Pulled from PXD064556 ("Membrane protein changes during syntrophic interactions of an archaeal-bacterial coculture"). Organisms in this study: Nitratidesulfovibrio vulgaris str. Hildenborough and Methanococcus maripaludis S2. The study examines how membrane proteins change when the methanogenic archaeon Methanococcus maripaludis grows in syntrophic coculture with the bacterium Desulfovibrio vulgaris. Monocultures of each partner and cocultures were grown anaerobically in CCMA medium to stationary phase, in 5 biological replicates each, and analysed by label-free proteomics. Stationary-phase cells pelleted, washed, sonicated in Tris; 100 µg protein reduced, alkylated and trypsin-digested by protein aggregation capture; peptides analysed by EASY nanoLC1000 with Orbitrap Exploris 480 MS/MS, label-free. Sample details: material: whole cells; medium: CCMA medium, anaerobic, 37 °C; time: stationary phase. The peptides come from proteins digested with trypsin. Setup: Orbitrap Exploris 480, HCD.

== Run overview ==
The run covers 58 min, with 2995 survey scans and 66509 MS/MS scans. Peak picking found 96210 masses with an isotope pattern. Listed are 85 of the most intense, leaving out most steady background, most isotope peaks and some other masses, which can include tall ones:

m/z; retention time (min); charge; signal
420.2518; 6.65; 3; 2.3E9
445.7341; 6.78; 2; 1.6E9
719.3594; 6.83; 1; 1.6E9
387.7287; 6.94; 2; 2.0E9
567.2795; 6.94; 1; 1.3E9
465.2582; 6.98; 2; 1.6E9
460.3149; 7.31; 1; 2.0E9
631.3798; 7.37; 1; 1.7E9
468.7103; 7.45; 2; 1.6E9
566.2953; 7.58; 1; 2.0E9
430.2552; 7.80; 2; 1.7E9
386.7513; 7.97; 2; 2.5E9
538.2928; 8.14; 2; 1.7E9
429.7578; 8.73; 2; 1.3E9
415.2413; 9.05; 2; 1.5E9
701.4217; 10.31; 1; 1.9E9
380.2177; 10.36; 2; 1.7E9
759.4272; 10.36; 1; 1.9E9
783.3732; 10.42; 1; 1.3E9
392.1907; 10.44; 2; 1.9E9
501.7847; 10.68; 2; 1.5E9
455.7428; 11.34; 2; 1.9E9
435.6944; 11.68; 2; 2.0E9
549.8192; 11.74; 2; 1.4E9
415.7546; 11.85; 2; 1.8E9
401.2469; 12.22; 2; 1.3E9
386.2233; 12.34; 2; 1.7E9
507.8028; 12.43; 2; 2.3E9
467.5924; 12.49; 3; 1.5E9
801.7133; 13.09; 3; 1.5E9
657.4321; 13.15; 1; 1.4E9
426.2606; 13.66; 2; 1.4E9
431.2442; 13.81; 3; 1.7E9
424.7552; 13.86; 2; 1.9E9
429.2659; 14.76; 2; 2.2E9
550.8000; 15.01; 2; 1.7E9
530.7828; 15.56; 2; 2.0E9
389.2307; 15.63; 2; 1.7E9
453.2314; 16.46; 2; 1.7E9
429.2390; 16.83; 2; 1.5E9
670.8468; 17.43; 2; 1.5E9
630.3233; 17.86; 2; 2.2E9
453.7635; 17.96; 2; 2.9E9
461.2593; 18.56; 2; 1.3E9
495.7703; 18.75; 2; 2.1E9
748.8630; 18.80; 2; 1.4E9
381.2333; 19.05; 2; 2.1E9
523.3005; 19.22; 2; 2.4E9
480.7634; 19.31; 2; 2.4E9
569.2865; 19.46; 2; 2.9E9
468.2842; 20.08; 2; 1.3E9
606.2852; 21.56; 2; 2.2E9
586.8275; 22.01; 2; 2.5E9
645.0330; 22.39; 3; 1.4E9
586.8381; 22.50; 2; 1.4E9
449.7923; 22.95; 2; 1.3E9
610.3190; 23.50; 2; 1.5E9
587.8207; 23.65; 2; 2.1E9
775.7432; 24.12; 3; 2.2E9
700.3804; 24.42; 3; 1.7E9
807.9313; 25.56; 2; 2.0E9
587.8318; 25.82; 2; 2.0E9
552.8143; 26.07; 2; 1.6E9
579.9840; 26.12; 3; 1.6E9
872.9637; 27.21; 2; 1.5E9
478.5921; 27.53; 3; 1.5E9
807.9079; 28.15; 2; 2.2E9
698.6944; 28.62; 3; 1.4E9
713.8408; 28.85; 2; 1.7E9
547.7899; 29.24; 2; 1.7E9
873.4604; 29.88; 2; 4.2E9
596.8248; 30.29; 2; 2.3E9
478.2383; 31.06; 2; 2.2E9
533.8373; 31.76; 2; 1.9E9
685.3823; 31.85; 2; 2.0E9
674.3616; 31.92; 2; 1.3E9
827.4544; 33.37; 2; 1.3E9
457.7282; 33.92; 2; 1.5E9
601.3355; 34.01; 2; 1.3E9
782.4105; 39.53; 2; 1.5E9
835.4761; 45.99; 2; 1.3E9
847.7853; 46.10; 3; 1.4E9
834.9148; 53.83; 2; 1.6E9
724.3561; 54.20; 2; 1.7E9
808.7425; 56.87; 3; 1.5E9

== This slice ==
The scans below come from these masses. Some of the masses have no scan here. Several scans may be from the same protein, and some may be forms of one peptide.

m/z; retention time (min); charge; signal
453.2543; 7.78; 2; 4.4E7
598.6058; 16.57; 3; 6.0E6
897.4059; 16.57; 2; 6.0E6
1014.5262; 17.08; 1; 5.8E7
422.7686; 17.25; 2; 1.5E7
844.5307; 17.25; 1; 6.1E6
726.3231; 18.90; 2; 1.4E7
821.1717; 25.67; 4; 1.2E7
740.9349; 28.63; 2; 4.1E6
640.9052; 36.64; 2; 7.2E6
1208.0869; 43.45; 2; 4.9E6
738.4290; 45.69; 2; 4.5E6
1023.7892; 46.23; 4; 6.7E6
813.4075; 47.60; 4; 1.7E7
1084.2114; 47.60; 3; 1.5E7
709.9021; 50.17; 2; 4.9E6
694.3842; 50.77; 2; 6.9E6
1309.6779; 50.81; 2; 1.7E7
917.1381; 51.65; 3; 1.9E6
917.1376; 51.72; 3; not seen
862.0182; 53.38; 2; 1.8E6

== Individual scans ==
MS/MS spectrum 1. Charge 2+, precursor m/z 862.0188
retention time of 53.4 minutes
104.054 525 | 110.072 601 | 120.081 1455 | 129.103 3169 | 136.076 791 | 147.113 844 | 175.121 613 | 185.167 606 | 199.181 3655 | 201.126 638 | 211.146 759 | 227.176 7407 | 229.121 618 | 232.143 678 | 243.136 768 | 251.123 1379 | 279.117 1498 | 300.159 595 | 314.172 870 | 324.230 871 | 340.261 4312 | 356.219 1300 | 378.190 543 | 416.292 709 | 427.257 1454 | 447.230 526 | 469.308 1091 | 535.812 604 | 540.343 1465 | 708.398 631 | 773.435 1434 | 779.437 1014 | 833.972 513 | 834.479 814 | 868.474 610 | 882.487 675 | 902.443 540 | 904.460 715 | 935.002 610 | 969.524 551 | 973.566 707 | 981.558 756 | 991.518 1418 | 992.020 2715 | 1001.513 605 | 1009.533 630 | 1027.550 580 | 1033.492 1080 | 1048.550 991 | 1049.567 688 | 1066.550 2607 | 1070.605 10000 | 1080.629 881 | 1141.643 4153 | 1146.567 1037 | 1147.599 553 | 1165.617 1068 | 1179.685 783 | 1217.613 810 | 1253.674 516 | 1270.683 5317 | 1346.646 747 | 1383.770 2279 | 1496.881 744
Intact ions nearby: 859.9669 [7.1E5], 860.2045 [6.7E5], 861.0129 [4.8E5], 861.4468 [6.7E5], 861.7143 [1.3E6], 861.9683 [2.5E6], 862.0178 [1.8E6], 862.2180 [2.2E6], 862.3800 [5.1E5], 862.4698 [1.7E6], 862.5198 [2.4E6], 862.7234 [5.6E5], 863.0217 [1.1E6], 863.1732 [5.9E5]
First choice: LLLIEAPTVWLLEGR
Estimated confidence: confident, 99%
Not ruled out: none found
Fragment matches: 175.121 -> y1 | 199.181 -> a2 | 201.126 -> TV internal | 227.176 -> b2 | 232.143 -> y2 | 243.136 -> IE internal | 300.159 -> LEG internal | 314.172 -> IEA internal | 340.261 -> b3 | 356.219 -> LIE internal | 427.257 -> LIEA internal | 469.308 -> LLIE internal | 773.435 -> y6 | 1070.605 -> y9 | 1141.643 -> y10 | 1270.683 -> y11 | 1383.770 -> y12
Likely also present: IPLLGQEMVVVKLDTDDDLAIVGTEAYEGVIK, charge 4, m/z 861.72; its peaks: 147.113 -> y1 | 211.146 -> b2 | 324.230 -> b3 | 416.292 -> y4 | 708.398 -> y6 | 779.437 -> y7 | 1066.550 -> y10 | 1165.617 -> y11 | 1179.685 -> b11

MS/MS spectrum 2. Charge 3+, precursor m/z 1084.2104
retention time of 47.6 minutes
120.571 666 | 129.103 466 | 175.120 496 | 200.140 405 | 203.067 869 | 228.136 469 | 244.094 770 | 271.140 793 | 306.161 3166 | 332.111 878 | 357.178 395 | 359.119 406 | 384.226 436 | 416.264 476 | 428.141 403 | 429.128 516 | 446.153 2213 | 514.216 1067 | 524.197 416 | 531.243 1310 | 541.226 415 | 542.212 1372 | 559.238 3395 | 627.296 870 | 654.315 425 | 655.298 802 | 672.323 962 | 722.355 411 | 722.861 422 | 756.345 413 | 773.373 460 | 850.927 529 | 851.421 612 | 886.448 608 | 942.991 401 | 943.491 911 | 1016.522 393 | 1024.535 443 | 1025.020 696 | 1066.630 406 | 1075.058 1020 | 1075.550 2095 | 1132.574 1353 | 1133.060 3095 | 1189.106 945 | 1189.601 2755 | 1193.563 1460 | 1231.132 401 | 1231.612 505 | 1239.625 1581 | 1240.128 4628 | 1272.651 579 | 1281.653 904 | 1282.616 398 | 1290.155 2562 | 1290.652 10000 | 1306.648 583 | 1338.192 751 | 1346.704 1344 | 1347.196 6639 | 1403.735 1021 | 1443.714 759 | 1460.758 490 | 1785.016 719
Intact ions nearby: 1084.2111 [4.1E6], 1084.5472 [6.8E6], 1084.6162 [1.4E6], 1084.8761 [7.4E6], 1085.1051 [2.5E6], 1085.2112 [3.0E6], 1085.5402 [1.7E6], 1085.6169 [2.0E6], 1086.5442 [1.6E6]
First choice: SDENLLTTLDTYLASGIHIGTQQKTEDMR
Estimated confidence: confident, 99%
Not ruled out: none found
Fragment matches: 175.120 -> y1 | 200.140 -> NL-CO internal | 203.067 -> b2 | 228.136 -> NL internal | 244.094 -> EN internal | 306.161 -> y2 | 332.111 -> b3 | 357.178 -> ENL internal | 359.119 -> DEN internal | 428.141 -> b4-H2O | 429.128 -> b4-NH3 | 446.153 -> b4 | 531.243 -> a5 | 541.226 -> b5-H2O | 542.212 -> b5-NH3 | 559.238 -> b5 | 654.315 -> b6-H2O | 655.298 -> b6-NH3 | 672.323 -> b6 | 722.355 -> y12^2 | 722.861 -> y12^2+i | 756.345 -> b7-NH3 | 773.373 -> b7 | 850.927 -> y15^2 | 851.421 -> y15^2+i | 886.448 -> y16^2 | 942.991 -> y17^2 | 1075.058 -> y19^2 | 1075.550 -> y19^2+i | 1189.106 -> y21^2 | 1193.563 -> y10 | 1239.625 -> y22^2 | 1290.155 -> y23^2 | 1306.648 -> y11 | 1338.192 -> y24-NH3^2 | 1346.704 -> y24^2 | 1443.714 -> y12

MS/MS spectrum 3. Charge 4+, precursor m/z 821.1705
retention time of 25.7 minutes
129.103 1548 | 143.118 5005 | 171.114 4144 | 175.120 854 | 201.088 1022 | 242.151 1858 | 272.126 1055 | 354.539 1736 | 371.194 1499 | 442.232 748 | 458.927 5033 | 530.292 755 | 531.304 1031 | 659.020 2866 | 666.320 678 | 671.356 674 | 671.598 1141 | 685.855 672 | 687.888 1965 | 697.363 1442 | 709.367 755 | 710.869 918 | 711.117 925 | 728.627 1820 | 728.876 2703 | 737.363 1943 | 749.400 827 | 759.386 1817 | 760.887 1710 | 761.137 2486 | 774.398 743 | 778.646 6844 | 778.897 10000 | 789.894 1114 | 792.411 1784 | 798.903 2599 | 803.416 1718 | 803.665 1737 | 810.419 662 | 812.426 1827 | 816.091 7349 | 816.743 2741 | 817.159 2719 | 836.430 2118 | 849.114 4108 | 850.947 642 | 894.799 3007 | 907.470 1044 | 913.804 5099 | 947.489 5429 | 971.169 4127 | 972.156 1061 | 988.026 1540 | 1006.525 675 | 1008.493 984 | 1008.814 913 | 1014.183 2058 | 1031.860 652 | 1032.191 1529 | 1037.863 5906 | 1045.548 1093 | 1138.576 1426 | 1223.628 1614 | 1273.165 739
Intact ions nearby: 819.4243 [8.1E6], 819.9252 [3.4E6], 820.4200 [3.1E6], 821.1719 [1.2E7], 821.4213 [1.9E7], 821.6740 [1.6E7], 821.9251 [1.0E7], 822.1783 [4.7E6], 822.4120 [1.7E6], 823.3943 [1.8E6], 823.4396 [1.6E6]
First choice: AVAEATGHVAVADDSGLEVDALERRPGVYSAR
Estimated confidence: confident, 99%
Not ruled out: none found
Fragment matches: 143.118 -> a2 | 171.114 -> b2 | 175.120 -> y1 | 201.088 -> AE internal | 242.151 -> b3 | 272.126 -> AEA internal | 354.539 -> y9^3 | 371.194 -> b4 | 442.232 -> b5 | 458.927 -> y12^3 | 530.292 -> y14^3 | 531.304 -> y9^2 | 659.020 -> y18^3 | 687.888 -> y12^2 | 697.363 -> y19^3 | 709.367 -> a8 | 737.363 -> b8 | 749.400 -> y7 | 759.386 -> y21^3 | 760.887 -> y29^4 | 761.137 -> y29^4+i | 778.646 -> y30^4 | 778.897 -> y30^4+i | 792.411 -> y22^3 | 803.416 -> y31^4 | 803.665 -> y31^4+i | 816.091 -> y23^3 | 836.430 -> b9 | 849.114 -> y24^3 | 850.947 -> y15-NH3^2 | 894.799 -> y25^3 | 907.470 -> b10 | 913.804 -> y26^3 | 947.489 -> y27^3 | 971.169 -> y28^3 | 988.026 -> y18^2 | 1014.183 -> y29^3 | 1037.863 -> y30^3 | 1045.548 -> y19^2 | 1138.576 -> y21^2 | 1223.628 -> y23^2 | 1273.165 -> y24^2

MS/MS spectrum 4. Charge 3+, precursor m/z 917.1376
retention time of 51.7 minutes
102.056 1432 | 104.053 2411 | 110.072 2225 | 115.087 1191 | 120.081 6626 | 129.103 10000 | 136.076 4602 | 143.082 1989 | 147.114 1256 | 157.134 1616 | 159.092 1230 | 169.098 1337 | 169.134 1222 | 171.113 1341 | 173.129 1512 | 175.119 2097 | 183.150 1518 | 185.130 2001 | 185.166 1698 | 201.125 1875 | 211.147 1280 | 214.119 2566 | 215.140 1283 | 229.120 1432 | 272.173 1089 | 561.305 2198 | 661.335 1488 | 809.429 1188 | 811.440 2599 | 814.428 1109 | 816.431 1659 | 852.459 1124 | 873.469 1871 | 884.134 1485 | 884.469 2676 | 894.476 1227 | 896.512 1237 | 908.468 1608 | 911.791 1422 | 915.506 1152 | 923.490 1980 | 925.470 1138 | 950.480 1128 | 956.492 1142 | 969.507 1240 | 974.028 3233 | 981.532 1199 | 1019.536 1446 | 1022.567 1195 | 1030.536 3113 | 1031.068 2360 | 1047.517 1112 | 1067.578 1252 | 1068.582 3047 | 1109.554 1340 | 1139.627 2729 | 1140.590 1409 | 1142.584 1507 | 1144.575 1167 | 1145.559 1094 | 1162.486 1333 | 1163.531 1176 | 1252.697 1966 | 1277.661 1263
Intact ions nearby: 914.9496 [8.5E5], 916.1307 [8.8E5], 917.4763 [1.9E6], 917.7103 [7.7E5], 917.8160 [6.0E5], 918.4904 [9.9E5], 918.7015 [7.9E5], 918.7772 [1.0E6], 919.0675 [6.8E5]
First choice: MSDENLLTTLDTYLASGIHIGTQQK
Estimated confidence: fairly confident, 90%
Not ruled out: none found
Fragment matches: 102.056 -> Imm-E | 104.053 -> Imm-M | 110.072 -> Imm-H | 129.103 -> y1-H2O | 136.076 -> Imm-Y | 147.114 -> y1 | 561.305 -> y5 | 811.440 -> y7 | 816.431 -> y15^2 | 923.490 -> y17^2 | 974.028 -> y18^2 | 981.532 -> y9 | 1030.536 -> y19^2 | 1068.582 -> y10 | 1139.627 -> y11 | 1252.697 -> y12

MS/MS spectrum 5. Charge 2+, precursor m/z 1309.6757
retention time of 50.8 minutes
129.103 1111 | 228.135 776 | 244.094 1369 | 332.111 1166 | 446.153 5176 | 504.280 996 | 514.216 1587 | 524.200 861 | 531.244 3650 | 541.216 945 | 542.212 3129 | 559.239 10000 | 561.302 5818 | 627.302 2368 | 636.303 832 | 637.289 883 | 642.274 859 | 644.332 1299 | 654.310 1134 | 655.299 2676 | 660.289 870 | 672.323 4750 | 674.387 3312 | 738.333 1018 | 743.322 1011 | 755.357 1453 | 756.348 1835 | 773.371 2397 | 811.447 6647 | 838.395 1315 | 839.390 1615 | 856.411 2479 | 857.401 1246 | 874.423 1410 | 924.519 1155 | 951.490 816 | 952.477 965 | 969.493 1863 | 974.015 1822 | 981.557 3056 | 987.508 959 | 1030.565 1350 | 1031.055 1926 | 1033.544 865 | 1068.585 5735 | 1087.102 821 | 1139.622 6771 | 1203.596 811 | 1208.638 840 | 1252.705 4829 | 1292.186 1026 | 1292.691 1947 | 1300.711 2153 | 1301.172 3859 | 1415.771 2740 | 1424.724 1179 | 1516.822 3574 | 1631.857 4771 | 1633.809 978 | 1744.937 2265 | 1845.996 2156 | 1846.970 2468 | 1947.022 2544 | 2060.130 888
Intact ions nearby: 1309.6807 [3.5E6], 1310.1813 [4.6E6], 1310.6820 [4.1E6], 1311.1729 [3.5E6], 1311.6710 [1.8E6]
Relative to scan 4, the neutral mass is about 131.05 Da lighter. Shared peaks include scan 4's y5, y7, y10, y11, y12 and y18^2.
First choice: SDENLLTTLDTYLASGIHIGTQQK
Estimated confidence: confident, 99%
Not ruled out: none found
Fragment matches: 129.103 -> y1-H2O | 228.135 -> NL internal | 244.094 -> EN internal | 332.111 -> b3 | 446.153 -> b4 | 504.280 -> y4 | 531.244 -> a5 | 542.212 -> b5-NH3 | 559.239 -> b5 | 561.302 -> y5 | 644.332 -> a6 | 654.310 -> b6-H2O | 655.299 -> b6-NH3 | 672.323 -> b6 | 674.387 -> y6 | 755.357 -> b7-H2O | 756.348 -> b7-NH3 | 773.371 -> b7 | 811.447 -> y7 | 856.411 -> b8-H2O | 857.401 -> b8-NH3 | 874.423 -> b8 | 924.519 -> y8 | 969.493 -> b9-H2O | 974.015 -> y18^2 | 981.557 -> y9 | 987.508 -> b9 | 1030.565 -> y19^2 | 1068.585 -> y10 | 1087.102 -> y20^2 | 1139.622 -> y11 | 1203.596 -> b11 | 1208.638 -> y22^2 | 1252.705 -> y12 | 1301.172 -> p-NH3^2 | 1415.771 -> y13 | 1516.822 -> y14 | 1631.857 -> y15 | 1744.937 -> y16 | 1845.996 -> y17 | 1947.022 -> y18 | 2060.130 -> y19

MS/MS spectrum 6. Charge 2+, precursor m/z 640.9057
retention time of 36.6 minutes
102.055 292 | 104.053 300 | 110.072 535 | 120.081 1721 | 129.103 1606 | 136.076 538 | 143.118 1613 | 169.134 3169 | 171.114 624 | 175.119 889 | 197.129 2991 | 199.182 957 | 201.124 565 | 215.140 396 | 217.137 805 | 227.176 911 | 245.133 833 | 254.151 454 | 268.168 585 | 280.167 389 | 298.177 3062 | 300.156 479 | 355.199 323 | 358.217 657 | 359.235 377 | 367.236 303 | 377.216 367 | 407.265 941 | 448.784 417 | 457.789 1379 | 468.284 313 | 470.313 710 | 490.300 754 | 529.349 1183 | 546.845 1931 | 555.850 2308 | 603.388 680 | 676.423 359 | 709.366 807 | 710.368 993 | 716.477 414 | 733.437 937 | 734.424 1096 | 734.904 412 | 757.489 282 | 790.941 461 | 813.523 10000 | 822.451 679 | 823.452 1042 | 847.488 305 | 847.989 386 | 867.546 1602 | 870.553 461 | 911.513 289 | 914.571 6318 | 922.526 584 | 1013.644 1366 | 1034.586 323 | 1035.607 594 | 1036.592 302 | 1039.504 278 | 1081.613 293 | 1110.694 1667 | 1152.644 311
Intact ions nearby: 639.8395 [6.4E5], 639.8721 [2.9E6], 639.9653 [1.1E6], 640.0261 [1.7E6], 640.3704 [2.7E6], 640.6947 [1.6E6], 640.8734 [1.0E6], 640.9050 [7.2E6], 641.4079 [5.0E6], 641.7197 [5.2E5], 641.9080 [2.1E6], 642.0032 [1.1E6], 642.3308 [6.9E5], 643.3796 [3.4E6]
First choice: GLPVTPLLLTTR
Estimated confidence: confident, 99%
Not ruled out: none found
Fragment matches: 143.118 -> a2 | 169.134 -> PV-CO internal | 171.114 -> b2 | 175.119 -> y1 | 197.129 -> PV internal | 199.182 -> LL-CO internal | 201.124 -> VT internal | 215.140 -> LT internal | 227.176 -> LL internal | 268.168 -> b3 | 280.167 -> PVT-H2O internal | 298.177 -> PVT internal | 367.236 -> b4 | 377.216 -> y3 | 407.265 -> y7^2 | 448.784 -> y8-H2O^2 | 457.789 -> y8^2 | 468.284 -> b5 | 490.300 -> y4 | 546.845 -> y10-H2O^2 | 555.850 -> y10^2 | 603.388 -> y5 | 716.477 -> y6 | 813.523 -> y7 | 914.571 -> y8 | 1013.644 -> y9 | 1110.694 -> y10

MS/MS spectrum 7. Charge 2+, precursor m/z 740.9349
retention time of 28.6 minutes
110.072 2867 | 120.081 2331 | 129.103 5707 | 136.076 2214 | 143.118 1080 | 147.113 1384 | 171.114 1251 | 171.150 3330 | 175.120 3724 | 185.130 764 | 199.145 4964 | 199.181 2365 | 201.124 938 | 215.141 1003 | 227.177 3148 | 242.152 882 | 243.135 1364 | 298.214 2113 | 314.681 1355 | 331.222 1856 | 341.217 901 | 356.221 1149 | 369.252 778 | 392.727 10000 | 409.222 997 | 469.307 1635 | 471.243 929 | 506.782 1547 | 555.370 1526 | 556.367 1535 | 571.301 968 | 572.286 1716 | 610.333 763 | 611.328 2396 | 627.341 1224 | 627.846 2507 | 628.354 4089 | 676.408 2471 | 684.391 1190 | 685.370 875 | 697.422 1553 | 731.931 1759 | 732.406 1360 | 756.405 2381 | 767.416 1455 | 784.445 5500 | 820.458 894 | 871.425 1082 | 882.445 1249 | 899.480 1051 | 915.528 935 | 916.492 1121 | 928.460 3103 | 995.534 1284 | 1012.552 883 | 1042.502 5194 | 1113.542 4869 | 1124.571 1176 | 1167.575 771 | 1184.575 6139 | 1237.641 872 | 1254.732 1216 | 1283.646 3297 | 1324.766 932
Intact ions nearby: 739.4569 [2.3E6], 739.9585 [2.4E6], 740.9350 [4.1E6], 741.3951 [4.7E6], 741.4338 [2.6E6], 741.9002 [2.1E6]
First choice: LLLELDGVPAERR
Estimated confidence: confident, 99%
Not ruled out: none found
Fragment matches: 175.120 -> y1 | 199.181 -> a2 | 215.141 -> LE-CO internal | 227.177 -> b2 | 243.135 -> LE internal | 331.222 -> y2 | 356.221 -> LLE internal | 392.727 -> y7^2 | 469.307 -> b4 | 506.782 -> y9^2 | 571.301 -> y10^2 | 611.328 -> y5-NH3 | 627.846 -> y11^2 | 628.354 -> y5 | 684.391 -> y12^2 | 697.422 -> b6 | 731.931 -> p-H2O^2 | 767.416 -> y7-NH3 | 784.445 -> y7 | 882.445 -> y8-NH3 | 899.480 -> y8 | 995.534 -> y9-NH3 | 1012.552 -> y9 | 1124.571 -> y10-NH3

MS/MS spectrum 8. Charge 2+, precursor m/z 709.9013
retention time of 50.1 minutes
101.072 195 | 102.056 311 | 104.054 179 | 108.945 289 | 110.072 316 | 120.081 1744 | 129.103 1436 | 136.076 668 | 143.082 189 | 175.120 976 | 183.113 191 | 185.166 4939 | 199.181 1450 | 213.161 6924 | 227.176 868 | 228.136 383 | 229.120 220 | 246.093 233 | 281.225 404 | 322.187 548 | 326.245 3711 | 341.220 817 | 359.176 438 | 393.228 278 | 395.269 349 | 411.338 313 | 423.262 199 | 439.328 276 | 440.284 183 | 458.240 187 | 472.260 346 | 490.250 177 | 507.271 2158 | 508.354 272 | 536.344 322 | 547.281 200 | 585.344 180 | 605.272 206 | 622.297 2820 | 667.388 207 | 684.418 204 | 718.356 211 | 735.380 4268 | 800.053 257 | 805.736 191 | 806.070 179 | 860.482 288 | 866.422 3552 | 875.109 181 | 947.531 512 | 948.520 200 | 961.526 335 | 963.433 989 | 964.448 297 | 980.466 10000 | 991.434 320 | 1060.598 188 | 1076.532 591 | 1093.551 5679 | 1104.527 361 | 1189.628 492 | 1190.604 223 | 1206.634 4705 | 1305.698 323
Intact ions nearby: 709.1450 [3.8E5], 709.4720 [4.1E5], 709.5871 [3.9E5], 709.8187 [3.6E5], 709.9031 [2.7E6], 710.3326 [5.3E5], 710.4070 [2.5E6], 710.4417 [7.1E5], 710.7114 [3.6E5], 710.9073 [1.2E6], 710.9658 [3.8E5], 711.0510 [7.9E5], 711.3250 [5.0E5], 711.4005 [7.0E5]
First choice: LVLLNMLDNAFR
Estimated confidence: confident, 99%
Not ruled out: none found
Fragment matches: 104.054 -> Imm-M | 120.081 -> Imm-F | 175.120 -> y1 | 185.166 -> a2 | 199.181 -> LL-CO internal | 213.161 -> b2 | 227.176 -> LL internal | 228.136 -> LN internal | 229.120 -> LD internal | 246.093 -> NM internal | 322.187 -> y2 | 326.245 -> b3 | 341.220 -> LLN internal | 359.176 -> LNM internal | 393.228 -> y3 | 411.338 -> a4 | 439.328 -> b4 | 472.260 -> LLNM internal | 507.271 -> y4 | 536.344 -> b5-NH3 | 547.281 -> y9^2 | 605.272 -> y5-NH3 | 622.297 -> y5 | 667.388 -> b6-NH3 | 684.418 -> b6 | 718.356 -> y6-NH3 | 735.380 -> y6 | 866.422 -> y7 | 963.433 -> y8-NH3 | 980.466 -> y8 | 1076.532 -> y9-NH3 | 1093.551 -> y9 | 1206.634 -> y10 | 1305.698 -> y11

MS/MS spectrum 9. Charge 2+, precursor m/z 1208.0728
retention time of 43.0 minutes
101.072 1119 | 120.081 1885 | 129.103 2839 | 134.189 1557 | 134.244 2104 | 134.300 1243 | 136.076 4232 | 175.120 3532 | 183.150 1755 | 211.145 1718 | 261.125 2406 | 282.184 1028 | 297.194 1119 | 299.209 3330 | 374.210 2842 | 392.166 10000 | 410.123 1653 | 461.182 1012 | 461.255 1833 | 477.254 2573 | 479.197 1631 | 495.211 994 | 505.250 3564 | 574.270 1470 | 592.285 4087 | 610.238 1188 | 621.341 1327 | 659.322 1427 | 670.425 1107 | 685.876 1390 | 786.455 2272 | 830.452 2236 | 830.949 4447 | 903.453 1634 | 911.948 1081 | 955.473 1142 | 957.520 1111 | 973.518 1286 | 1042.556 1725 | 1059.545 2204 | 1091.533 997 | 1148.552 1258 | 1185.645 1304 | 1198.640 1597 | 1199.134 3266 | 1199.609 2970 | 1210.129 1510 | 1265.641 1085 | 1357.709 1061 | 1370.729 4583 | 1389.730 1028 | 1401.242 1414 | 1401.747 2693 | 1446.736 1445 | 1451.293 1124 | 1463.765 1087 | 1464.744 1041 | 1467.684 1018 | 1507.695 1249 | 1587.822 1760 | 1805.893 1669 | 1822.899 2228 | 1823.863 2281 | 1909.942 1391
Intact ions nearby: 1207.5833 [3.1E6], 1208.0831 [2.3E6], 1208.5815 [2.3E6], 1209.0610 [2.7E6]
First choice: unidentified

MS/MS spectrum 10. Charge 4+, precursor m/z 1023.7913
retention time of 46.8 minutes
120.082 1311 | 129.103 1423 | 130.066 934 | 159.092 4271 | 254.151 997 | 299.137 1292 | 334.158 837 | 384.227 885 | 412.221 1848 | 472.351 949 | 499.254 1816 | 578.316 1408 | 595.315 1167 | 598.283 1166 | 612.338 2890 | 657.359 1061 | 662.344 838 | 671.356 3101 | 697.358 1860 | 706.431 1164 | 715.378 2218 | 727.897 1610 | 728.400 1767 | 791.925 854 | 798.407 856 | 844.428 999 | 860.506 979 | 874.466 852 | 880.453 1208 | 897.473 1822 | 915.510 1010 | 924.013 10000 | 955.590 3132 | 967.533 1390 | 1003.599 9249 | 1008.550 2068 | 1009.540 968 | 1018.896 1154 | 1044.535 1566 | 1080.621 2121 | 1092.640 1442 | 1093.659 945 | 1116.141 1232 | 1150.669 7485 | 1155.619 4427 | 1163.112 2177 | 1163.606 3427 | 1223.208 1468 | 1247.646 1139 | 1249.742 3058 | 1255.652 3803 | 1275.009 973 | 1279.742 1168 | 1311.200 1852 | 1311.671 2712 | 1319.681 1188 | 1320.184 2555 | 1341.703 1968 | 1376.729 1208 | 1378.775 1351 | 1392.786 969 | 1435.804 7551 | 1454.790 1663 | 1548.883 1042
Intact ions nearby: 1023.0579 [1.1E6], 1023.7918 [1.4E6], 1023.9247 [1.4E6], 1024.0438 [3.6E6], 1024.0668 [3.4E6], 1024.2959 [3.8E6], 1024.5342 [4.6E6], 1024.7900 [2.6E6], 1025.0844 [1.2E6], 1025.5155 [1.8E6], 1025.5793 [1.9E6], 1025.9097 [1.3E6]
First choice: unidentified
Part of the spectrum fits: ISPSNIGEVFPSIYGVVLR, charge 2, m/z 1024.08; its peaks: 499.254 -> b5 | 612.338 -> b6 | 897.473 -> b9 | 1003.599 -> y9 | 1044.535 -> b10 | 1150.669 -> y10 | 1341.703 -> b13 | 1378.775 -> y12 | 1548.883 -> y14

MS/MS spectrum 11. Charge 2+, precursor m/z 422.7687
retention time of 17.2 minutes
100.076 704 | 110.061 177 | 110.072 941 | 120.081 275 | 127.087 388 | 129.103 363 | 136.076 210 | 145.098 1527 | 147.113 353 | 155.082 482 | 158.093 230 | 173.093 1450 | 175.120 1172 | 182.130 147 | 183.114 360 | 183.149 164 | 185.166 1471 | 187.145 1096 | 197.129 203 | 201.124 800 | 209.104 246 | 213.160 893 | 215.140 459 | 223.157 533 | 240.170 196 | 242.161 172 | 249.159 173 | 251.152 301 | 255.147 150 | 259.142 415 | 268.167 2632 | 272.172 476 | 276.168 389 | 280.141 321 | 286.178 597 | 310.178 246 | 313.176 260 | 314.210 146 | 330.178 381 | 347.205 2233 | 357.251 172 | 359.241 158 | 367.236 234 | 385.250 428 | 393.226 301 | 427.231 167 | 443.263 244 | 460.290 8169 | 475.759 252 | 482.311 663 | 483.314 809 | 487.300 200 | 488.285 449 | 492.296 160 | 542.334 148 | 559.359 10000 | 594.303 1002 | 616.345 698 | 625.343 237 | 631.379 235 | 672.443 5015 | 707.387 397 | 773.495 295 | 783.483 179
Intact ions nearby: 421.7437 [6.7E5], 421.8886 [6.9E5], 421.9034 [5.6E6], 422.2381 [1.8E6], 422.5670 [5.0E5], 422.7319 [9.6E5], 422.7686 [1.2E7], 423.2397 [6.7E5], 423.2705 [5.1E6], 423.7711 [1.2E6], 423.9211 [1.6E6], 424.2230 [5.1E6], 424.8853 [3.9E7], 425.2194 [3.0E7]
First choice: ATIVLATR
Estimated confidence: confident, 99%
Not ruled out: none found
Fragment matches: 145.098 -> a2 | 155.082 -> b2-H2O | 158.093 -> y1-NH3 | 173.093 -> b2 | 175.120 -> y1 | 185.166 -> IV-CO internal | 187.145 -> TI-CO internal | 197.129 -> TI-H2O internal | 213.160 -> IV internal | 215.140 -> TI internal | 259.142 -> y2-NH3 | 268.167 -> b3-H2O | 276.168 -> y2 | 286.178 -> b3 | 314.210 -> TIV internal | 330.178 -> y3-NH3 | 347.205 -> y3 | 357.251 -> a4 | 367.236 -> b4-H2O | 385.250 -> b4 | 443.263 -> y4-NH3 | 460.290 -> y4 | 542.334 -> y5-NH3 | 559.359 -> y5 | 672.443 -> y6 | 773.495 -> y7
Likely also present: AHALVSSDPLPR, charge 3, m/z 421.57; its peaks: 209.104 -> b2 | 272.172 -> y2 | 280.141 -> b3 | 393.226 -> b4 | 482.311 -> y4 | 492.296 -> b5

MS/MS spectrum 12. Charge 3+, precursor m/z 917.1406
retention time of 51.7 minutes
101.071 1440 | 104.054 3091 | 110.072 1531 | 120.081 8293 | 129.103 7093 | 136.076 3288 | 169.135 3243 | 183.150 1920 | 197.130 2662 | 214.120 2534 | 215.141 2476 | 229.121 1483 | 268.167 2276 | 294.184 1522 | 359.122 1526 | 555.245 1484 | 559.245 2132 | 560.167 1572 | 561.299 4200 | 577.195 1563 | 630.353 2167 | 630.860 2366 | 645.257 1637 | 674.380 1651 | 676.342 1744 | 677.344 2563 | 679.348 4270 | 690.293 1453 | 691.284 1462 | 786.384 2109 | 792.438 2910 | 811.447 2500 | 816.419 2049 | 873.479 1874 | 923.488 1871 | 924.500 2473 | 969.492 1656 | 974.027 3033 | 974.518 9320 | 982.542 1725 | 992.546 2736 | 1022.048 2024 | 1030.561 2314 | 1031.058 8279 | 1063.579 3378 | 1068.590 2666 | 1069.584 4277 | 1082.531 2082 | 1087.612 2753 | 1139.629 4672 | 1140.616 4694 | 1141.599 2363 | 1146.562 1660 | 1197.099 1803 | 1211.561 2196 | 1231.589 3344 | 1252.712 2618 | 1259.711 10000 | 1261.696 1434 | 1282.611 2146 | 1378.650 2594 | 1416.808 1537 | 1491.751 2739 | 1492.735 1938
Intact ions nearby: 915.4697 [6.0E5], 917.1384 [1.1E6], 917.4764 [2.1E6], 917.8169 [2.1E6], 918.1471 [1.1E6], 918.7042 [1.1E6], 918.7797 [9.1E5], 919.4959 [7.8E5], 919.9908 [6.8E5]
The same precursor as scan 4 and at about the same time. Shared peaks include that scan's y5, y7, y10, y11, y12, y15^2, y17^2 and y18^2.
First choice: MSDENLLTTLDTYLASGIHIGTQQK
Estimated confidence: fairly confident, 90%
Not ruled out: none found
Fragment matches: 101.071 -> Imm-Q | 104.054 -> Imm-M | 110.072 -> Imm-H | 129.103 -> y1-H2O | 136.076 -> Imm-Y | 359.122 -> DEN internal | 560.167 -> b5-NH3 | 561.299 -> y5 | 577.195 -> b5 | 674.380 -> y6 | 690.293 -> b6 | 811.447 -> y7 | 816.419 -> y15^2 | 923.488 -> y17^2 | 974.027 -> y18^2 | 1022.048 -> y19-NH3^2 | 1030.561 -> y19^2 | 1068.590 -> y10 | 1139.629 -> y11 | 1252.712 -> y12

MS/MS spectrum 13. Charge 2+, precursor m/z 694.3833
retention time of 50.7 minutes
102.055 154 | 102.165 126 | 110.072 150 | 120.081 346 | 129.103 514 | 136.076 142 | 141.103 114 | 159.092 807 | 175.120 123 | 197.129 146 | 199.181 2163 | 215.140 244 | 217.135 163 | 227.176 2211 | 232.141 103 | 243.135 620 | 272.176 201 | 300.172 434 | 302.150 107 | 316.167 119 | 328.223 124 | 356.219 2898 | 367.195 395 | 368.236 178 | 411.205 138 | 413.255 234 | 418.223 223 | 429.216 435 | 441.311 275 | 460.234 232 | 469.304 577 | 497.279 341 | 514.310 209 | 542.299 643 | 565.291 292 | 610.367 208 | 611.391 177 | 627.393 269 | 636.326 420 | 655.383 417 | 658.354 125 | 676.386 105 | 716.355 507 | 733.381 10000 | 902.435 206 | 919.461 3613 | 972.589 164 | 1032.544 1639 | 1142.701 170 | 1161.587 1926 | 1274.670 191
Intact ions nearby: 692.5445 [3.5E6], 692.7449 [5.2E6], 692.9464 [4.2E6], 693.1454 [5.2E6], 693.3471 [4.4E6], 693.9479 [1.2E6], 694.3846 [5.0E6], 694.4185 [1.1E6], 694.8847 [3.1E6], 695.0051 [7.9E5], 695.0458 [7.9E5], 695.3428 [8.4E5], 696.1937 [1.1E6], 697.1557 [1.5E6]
First choice: LLELWPAFWRG
Estimated confidence: confident, 99%
Not ruled out: none found
Fragment matches: 102.055 -> Imm-E | 120.081 -> Imm-F | 159.092 -> Imm-W | 199.181 -> a2 | 215.140 -> LE-CO internal | 227.176 -> b2 | 232.141 -> y2 | 243.135 -> LE internal | 272.176 -> LW-CO internal | 300.172 -> LW internal | 316.167 -> PAF internal | 328.223 -> a3 | 356.219 -> b3 | 367.195 -> y6^2 | 411.205 -> ELW-H2O internal | 418.223 -> y3 | 429.216 -> ELW internal | 441.311 -> a4 | 460.234 -> y7^2 | 469.304 -> b4 | 542.299 -> LELW internal | 565.291 -> y4 | 627.393 -> a5 | 636.326 -> y5 | 655.383 -> b5 | 716.355 -> y6-NH3 | 733.381 -> y6 | 902.435 -> y7-NH3 | 919.461 -> y7 | 1032.544 -> y8 | 1161.587 -> y9 | 1274.670 -> y10

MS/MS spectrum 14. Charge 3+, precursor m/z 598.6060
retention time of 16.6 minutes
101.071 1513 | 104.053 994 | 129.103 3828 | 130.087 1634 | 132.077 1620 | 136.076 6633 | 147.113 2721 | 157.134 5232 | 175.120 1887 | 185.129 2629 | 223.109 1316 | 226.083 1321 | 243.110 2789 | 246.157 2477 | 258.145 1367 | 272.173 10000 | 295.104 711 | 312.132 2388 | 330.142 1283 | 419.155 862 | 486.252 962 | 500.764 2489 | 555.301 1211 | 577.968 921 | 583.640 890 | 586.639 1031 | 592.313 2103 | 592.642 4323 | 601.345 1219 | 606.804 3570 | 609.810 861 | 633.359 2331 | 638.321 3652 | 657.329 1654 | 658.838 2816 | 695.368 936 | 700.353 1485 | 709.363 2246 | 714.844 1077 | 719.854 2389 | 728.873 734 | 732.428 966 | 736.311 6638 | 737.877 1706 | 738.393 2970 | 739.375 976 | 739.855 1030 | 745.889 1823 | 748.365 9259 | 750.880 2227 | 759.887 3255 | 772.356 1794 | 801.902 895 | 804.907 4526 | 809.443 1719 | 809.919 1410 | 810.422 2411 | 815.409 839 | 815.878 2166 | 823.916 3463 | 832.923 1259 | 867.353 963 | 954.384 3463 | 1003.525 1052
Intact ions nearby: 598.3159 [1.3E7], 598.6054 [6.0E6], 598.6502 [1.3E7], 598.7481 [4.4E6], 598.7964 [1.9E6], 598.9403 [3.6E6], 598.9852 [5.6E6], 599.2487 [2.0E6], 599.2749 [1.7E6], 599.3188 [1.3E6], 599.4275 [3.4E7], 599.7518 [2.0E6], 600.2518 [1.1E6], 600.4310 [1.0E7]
First choice: YSDDTPDLPGDTRDAR
Estimated confidence: confident, 99%
Not ruled out: none found
Fragment matches: 136.076 -> Imm-Y | 175.120 -> y1 | 223.109 -> a2 | 246.157 -> y2 | 500.764 -> y9^2 | 606.804 -> y11^2 | 657.329 -> y12^2 | 714.844 -> y13^2 | 772.356 -> y14^2 | 815.878 -> y15^2

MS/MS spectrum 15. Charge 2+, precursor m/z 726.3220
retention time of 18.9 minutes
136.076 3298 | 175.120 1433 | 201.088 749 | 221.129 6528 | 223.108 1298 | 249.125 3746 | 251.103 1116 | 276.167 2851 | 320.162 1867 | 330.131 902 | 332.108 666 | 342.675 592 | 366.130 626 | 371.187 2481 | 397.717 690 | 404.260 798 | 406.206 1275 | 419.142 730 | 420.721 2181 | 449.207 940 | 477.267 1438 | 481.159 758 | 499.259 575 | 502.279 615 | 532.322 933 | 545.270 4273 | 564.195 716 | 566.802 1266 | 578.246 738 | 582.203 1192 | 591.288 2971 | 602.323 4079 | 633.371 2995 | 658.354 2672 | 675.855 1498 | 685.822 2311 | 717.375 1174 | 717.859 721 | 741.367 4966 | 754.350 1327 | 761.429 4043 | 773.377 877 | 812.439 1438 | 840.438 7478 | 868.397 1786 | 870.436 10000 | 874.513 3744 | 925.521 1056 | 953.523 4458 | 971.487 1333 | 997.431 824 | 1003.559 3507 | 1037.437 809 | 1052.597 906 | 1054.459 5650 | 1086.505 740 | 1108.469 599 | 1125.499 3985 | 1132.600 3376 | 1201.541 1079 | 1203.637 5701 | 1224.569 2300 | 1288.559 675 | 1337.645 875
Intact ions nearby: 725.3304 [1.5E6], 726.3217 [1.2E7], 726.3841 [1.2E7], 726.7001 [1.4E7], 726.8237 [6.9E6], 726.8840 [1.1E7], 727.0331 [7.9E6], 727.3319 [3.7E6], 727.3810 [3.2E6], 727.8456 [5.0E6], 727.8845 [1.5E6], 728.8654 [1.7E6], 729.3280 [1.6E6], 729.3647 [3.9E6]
First choice: YSDDTPDLPGDTR
Estimated confidence: confident, 99%
Not ruled out: none found
Fragment matches: 136.076 -> Imm-Y | 175.120 -> y1 | 223.108 -> a2 | 251.103 -> b2 | 276.167 -> y2 | 332.108 -> DDT internal | 366.130 -> b3 | 419.142 -> SDDT internal | 481.159 -> b4 | 545.270 -> y5 | 564.195 -> b5-H2O | 582.203 -> b5 | 658.354 -> y6 | 773.377 -> y7 | 870.436 -> y8 | 971.487 -> y9 | 1086.505 -> y10 | 1201.541 -> y11 | 1288.559 -> y12
Likely also present: RAEAAANGVIVAGENYGQGSSR, charge 3, m/z 726.36; its peaks: 406.206 -> y4 | 591.288 -> y6 | 741.367 -> b8 | 754.350 -> y7 | 840.438 -> b9 | 868.397 -> y8 | 953.523 -> b10 | 997.431 -> y9 | 1054.459 -> y10 | 1125.499 -> y11 | 1224.569 -> y12 | 1337.645 -> y13

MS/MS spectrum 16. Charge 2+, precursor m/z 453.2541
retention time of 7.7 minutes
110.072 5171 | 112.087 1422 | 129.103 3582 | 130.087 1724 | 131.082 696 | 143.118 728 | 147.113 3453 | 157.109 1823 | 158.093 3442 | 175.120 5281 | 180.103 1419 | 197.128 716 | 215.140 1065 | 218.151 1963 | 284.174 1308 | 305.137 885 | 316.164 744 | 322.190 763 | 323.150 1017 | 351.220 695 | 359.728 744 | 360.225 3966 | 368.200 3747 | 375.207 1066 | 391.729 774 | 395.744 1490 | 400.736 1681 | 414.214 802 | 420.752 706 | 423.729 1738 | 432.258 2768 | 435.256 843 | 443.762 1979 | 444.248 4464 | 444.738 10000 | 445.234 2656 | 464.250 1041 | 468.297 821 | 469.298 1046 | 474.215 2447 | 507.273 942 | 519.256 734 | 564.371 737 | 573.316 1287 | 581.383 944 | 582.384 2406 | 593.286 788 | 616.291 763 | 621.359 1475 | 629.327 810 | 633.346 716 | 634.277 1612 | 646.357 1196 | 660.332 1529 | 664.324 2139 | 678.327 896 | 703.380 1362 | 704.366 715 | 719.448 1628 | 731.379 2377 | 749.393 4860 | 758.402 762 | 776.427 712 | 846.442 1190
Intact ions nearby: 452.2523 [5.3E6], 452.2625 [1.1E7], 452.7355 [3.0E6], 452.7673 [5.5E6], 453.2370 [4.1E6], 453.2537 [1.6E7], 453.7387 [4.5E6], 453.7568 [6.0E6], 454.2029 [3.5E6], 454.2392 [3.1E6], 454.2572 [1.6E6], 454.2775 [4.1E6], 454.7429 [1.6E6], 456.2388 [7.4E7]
First choice: RPGVYSAR
Estimated confidence: fairly confident, 85%
Not ruled out: none found
Fragment matches: 112.087 -> Imm-R-NH3 | 157.109 -> y1-H2O | 158.093 -> y1-NH3 | 175.120 -> y1 | 316.164 -> y3-NH3 | 375.207 -> y7^2 | 444.248 -> p-H2O^2 | 444.738 -> p-NH3^2 | 573.316 -> b5 | 731.379 -> b7 | 749.393 -> y7
Likely also present: NAHLALHK, charge 2, m/z 452.27; its peaks: 147.113 -> y1 | 284.174 -> y2 | 323.150 -> b3 | 468.297 -> y4 | 507.273 -> b5 | 581.383 -> y5

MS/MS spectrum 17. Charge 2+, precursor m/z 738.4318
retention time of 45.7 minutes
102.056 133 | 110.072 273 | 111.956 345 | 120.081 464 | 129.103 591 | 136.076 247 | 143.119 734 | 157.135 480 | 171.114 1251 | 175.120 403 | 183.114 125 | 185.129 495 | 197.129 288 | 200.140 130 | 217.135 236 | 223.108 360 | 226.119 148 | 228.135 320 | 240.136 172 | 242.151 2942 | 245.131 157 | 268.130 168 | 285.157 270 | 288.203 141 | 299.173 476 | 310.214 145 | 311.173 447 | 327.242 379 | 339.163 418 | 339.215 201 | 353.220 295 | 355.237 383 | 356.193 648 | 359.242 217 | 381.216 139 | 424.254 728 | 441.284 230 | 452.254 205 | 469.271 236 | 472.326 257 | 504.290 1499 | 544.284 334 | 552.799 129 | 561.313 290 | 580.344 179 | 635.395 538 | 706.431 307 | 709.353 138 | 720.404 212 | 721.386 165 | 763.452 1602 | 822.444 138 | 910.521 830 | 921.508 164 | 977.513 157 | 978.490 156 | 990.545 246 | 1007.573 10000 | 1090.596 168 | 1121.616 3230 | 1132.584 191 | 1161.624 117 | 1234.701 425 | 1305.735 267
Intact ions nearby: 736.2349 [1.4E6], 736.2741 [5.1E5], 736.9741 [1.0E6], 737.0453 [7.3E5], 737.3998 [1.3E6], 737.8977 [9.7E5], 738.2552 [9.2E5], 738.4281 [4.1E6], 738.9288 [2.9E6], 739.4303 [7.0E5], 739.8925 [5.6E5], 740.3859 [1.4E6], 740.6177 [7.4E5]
First choice: GIALNPFGAYLALR
Estimated confidence: fairly confident, 90%
Not ruled out: none found
Fragment matches: 120.081 -> Imm-F | 136.076 -> Imm-Y | 143.119 -> a2 | 157.135 -> IA-CO internal | 171.114 -> b2 | 175.120 -> y1 | 185.129 -> IA internal | 200.140 -> LN-CO internal | 217.135 -> PF-CO internal | 228.135 -> LN internal | 242.151 -> b3 | 245.131 -> PF internal | 288.203 -> y2 | 299.173 -> ALN internal | 327.242 -> a4 | 355.237 -> b4 | 359.242 -> y3 | 452.254 -> b5-NH3 | 472.326 -> y4 | 504.290 -> y9^2 | 552.799 -> y10-NH3^2 | 561.313 -> y10^2 | 635.395 -> y5 | 706.431 -> y6 | 763.452 -> y7 | 910.521 -> y8 | 990.545 -> y9-NH3 | 1007.573 -> y9 | 1121.616 -> y10 | 1234.701 -> y11 | 1305.735 -> y12

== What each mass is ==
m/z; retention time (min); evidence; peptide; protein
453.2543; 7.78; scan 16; RPGVYSAR; DVU_3154
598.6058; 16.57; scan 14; YSDDTPDLPGDTRDAR; DVU_3154
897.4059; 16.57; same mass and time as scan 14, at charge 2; YSDDTPDLPGDTRDAR; DVU_3154
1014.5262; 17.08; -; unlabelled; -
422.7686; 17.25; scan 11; ATIVLATR; DVU_3154
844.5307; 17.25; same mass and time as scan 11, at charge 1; ATIVLATR; DVU_3154
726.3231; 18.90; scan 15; YSDDTPDLPGDTR; DVU_3154
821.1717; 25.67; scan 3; AVAEATGHVAVADDSGLEVDALERRPGVYSAR; DVU_3154
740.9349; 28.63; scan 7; LLLELDGVPAERR; DVU_3154
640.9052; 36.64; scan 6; GLPVTPLLLTTR; Conserved domain protein (Q725Q5)
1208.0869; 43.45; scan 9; unlabelled; -
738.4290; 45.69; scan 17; GIALNPFGAYLALR; Conserved domain protein (Q725Q5)
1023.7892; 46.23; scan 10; unlabelled; -
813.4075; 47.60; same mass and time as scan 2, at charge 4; SDENLLTTLDTYLASGIHIGTQQKTEDMR; rps2
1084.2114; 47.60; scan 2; SDENLLTTLDTYLASGIHIGTQQKTEDMR; rps2
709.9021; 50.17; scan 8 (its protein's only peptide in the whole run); LVLLNMLDNAFR; histidine kinase (Q728L6) (rests on one peptide)
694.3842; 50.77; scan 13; LLELWPAFWRG; DVU_3154
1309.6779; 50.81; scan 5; SDENLLTTLDTYLASGIHIGTQQK; rps2
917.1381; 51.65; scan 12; MSDENLLTTLDTYLASGIHIGTQQK; rps2
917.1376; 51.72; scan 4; MSDENLLTTLDTYLASGIHIGTQQK; rps2
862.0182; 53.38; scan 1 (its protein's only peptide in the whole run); LLLIEAPTVWLLEGR; Peptidase C39-like domain-containing protein (Q729A5) (rests on one peptide)

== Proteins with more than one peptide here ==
- Scans 2, 4, 5 and 12: 3 peptides of Small ribosomal subunit protein uS2 (rps2, Q6LZG2, Methanococcus maripaludis). These scans cover residues 1-30 of its 220 residues.
- Scans 3, 7, 11, 13, 14, 15 and 16: 7 peptides of dITP/XTP pyrophosphatase (DVU_3154, Q726F4, Nitratidesulfovibrio vulgaris). These scans cover residues 4-11, 59-106, 111-123 and 197-207 of its 207 residues.
- Scans 6 and 17: 2 peptides of Conserved domain protein (DVU_3369, Q725Q5, Nitratidesulfovibrio vulgaris). These scans cover residues 208-221 and 227-238 of its 262 residues.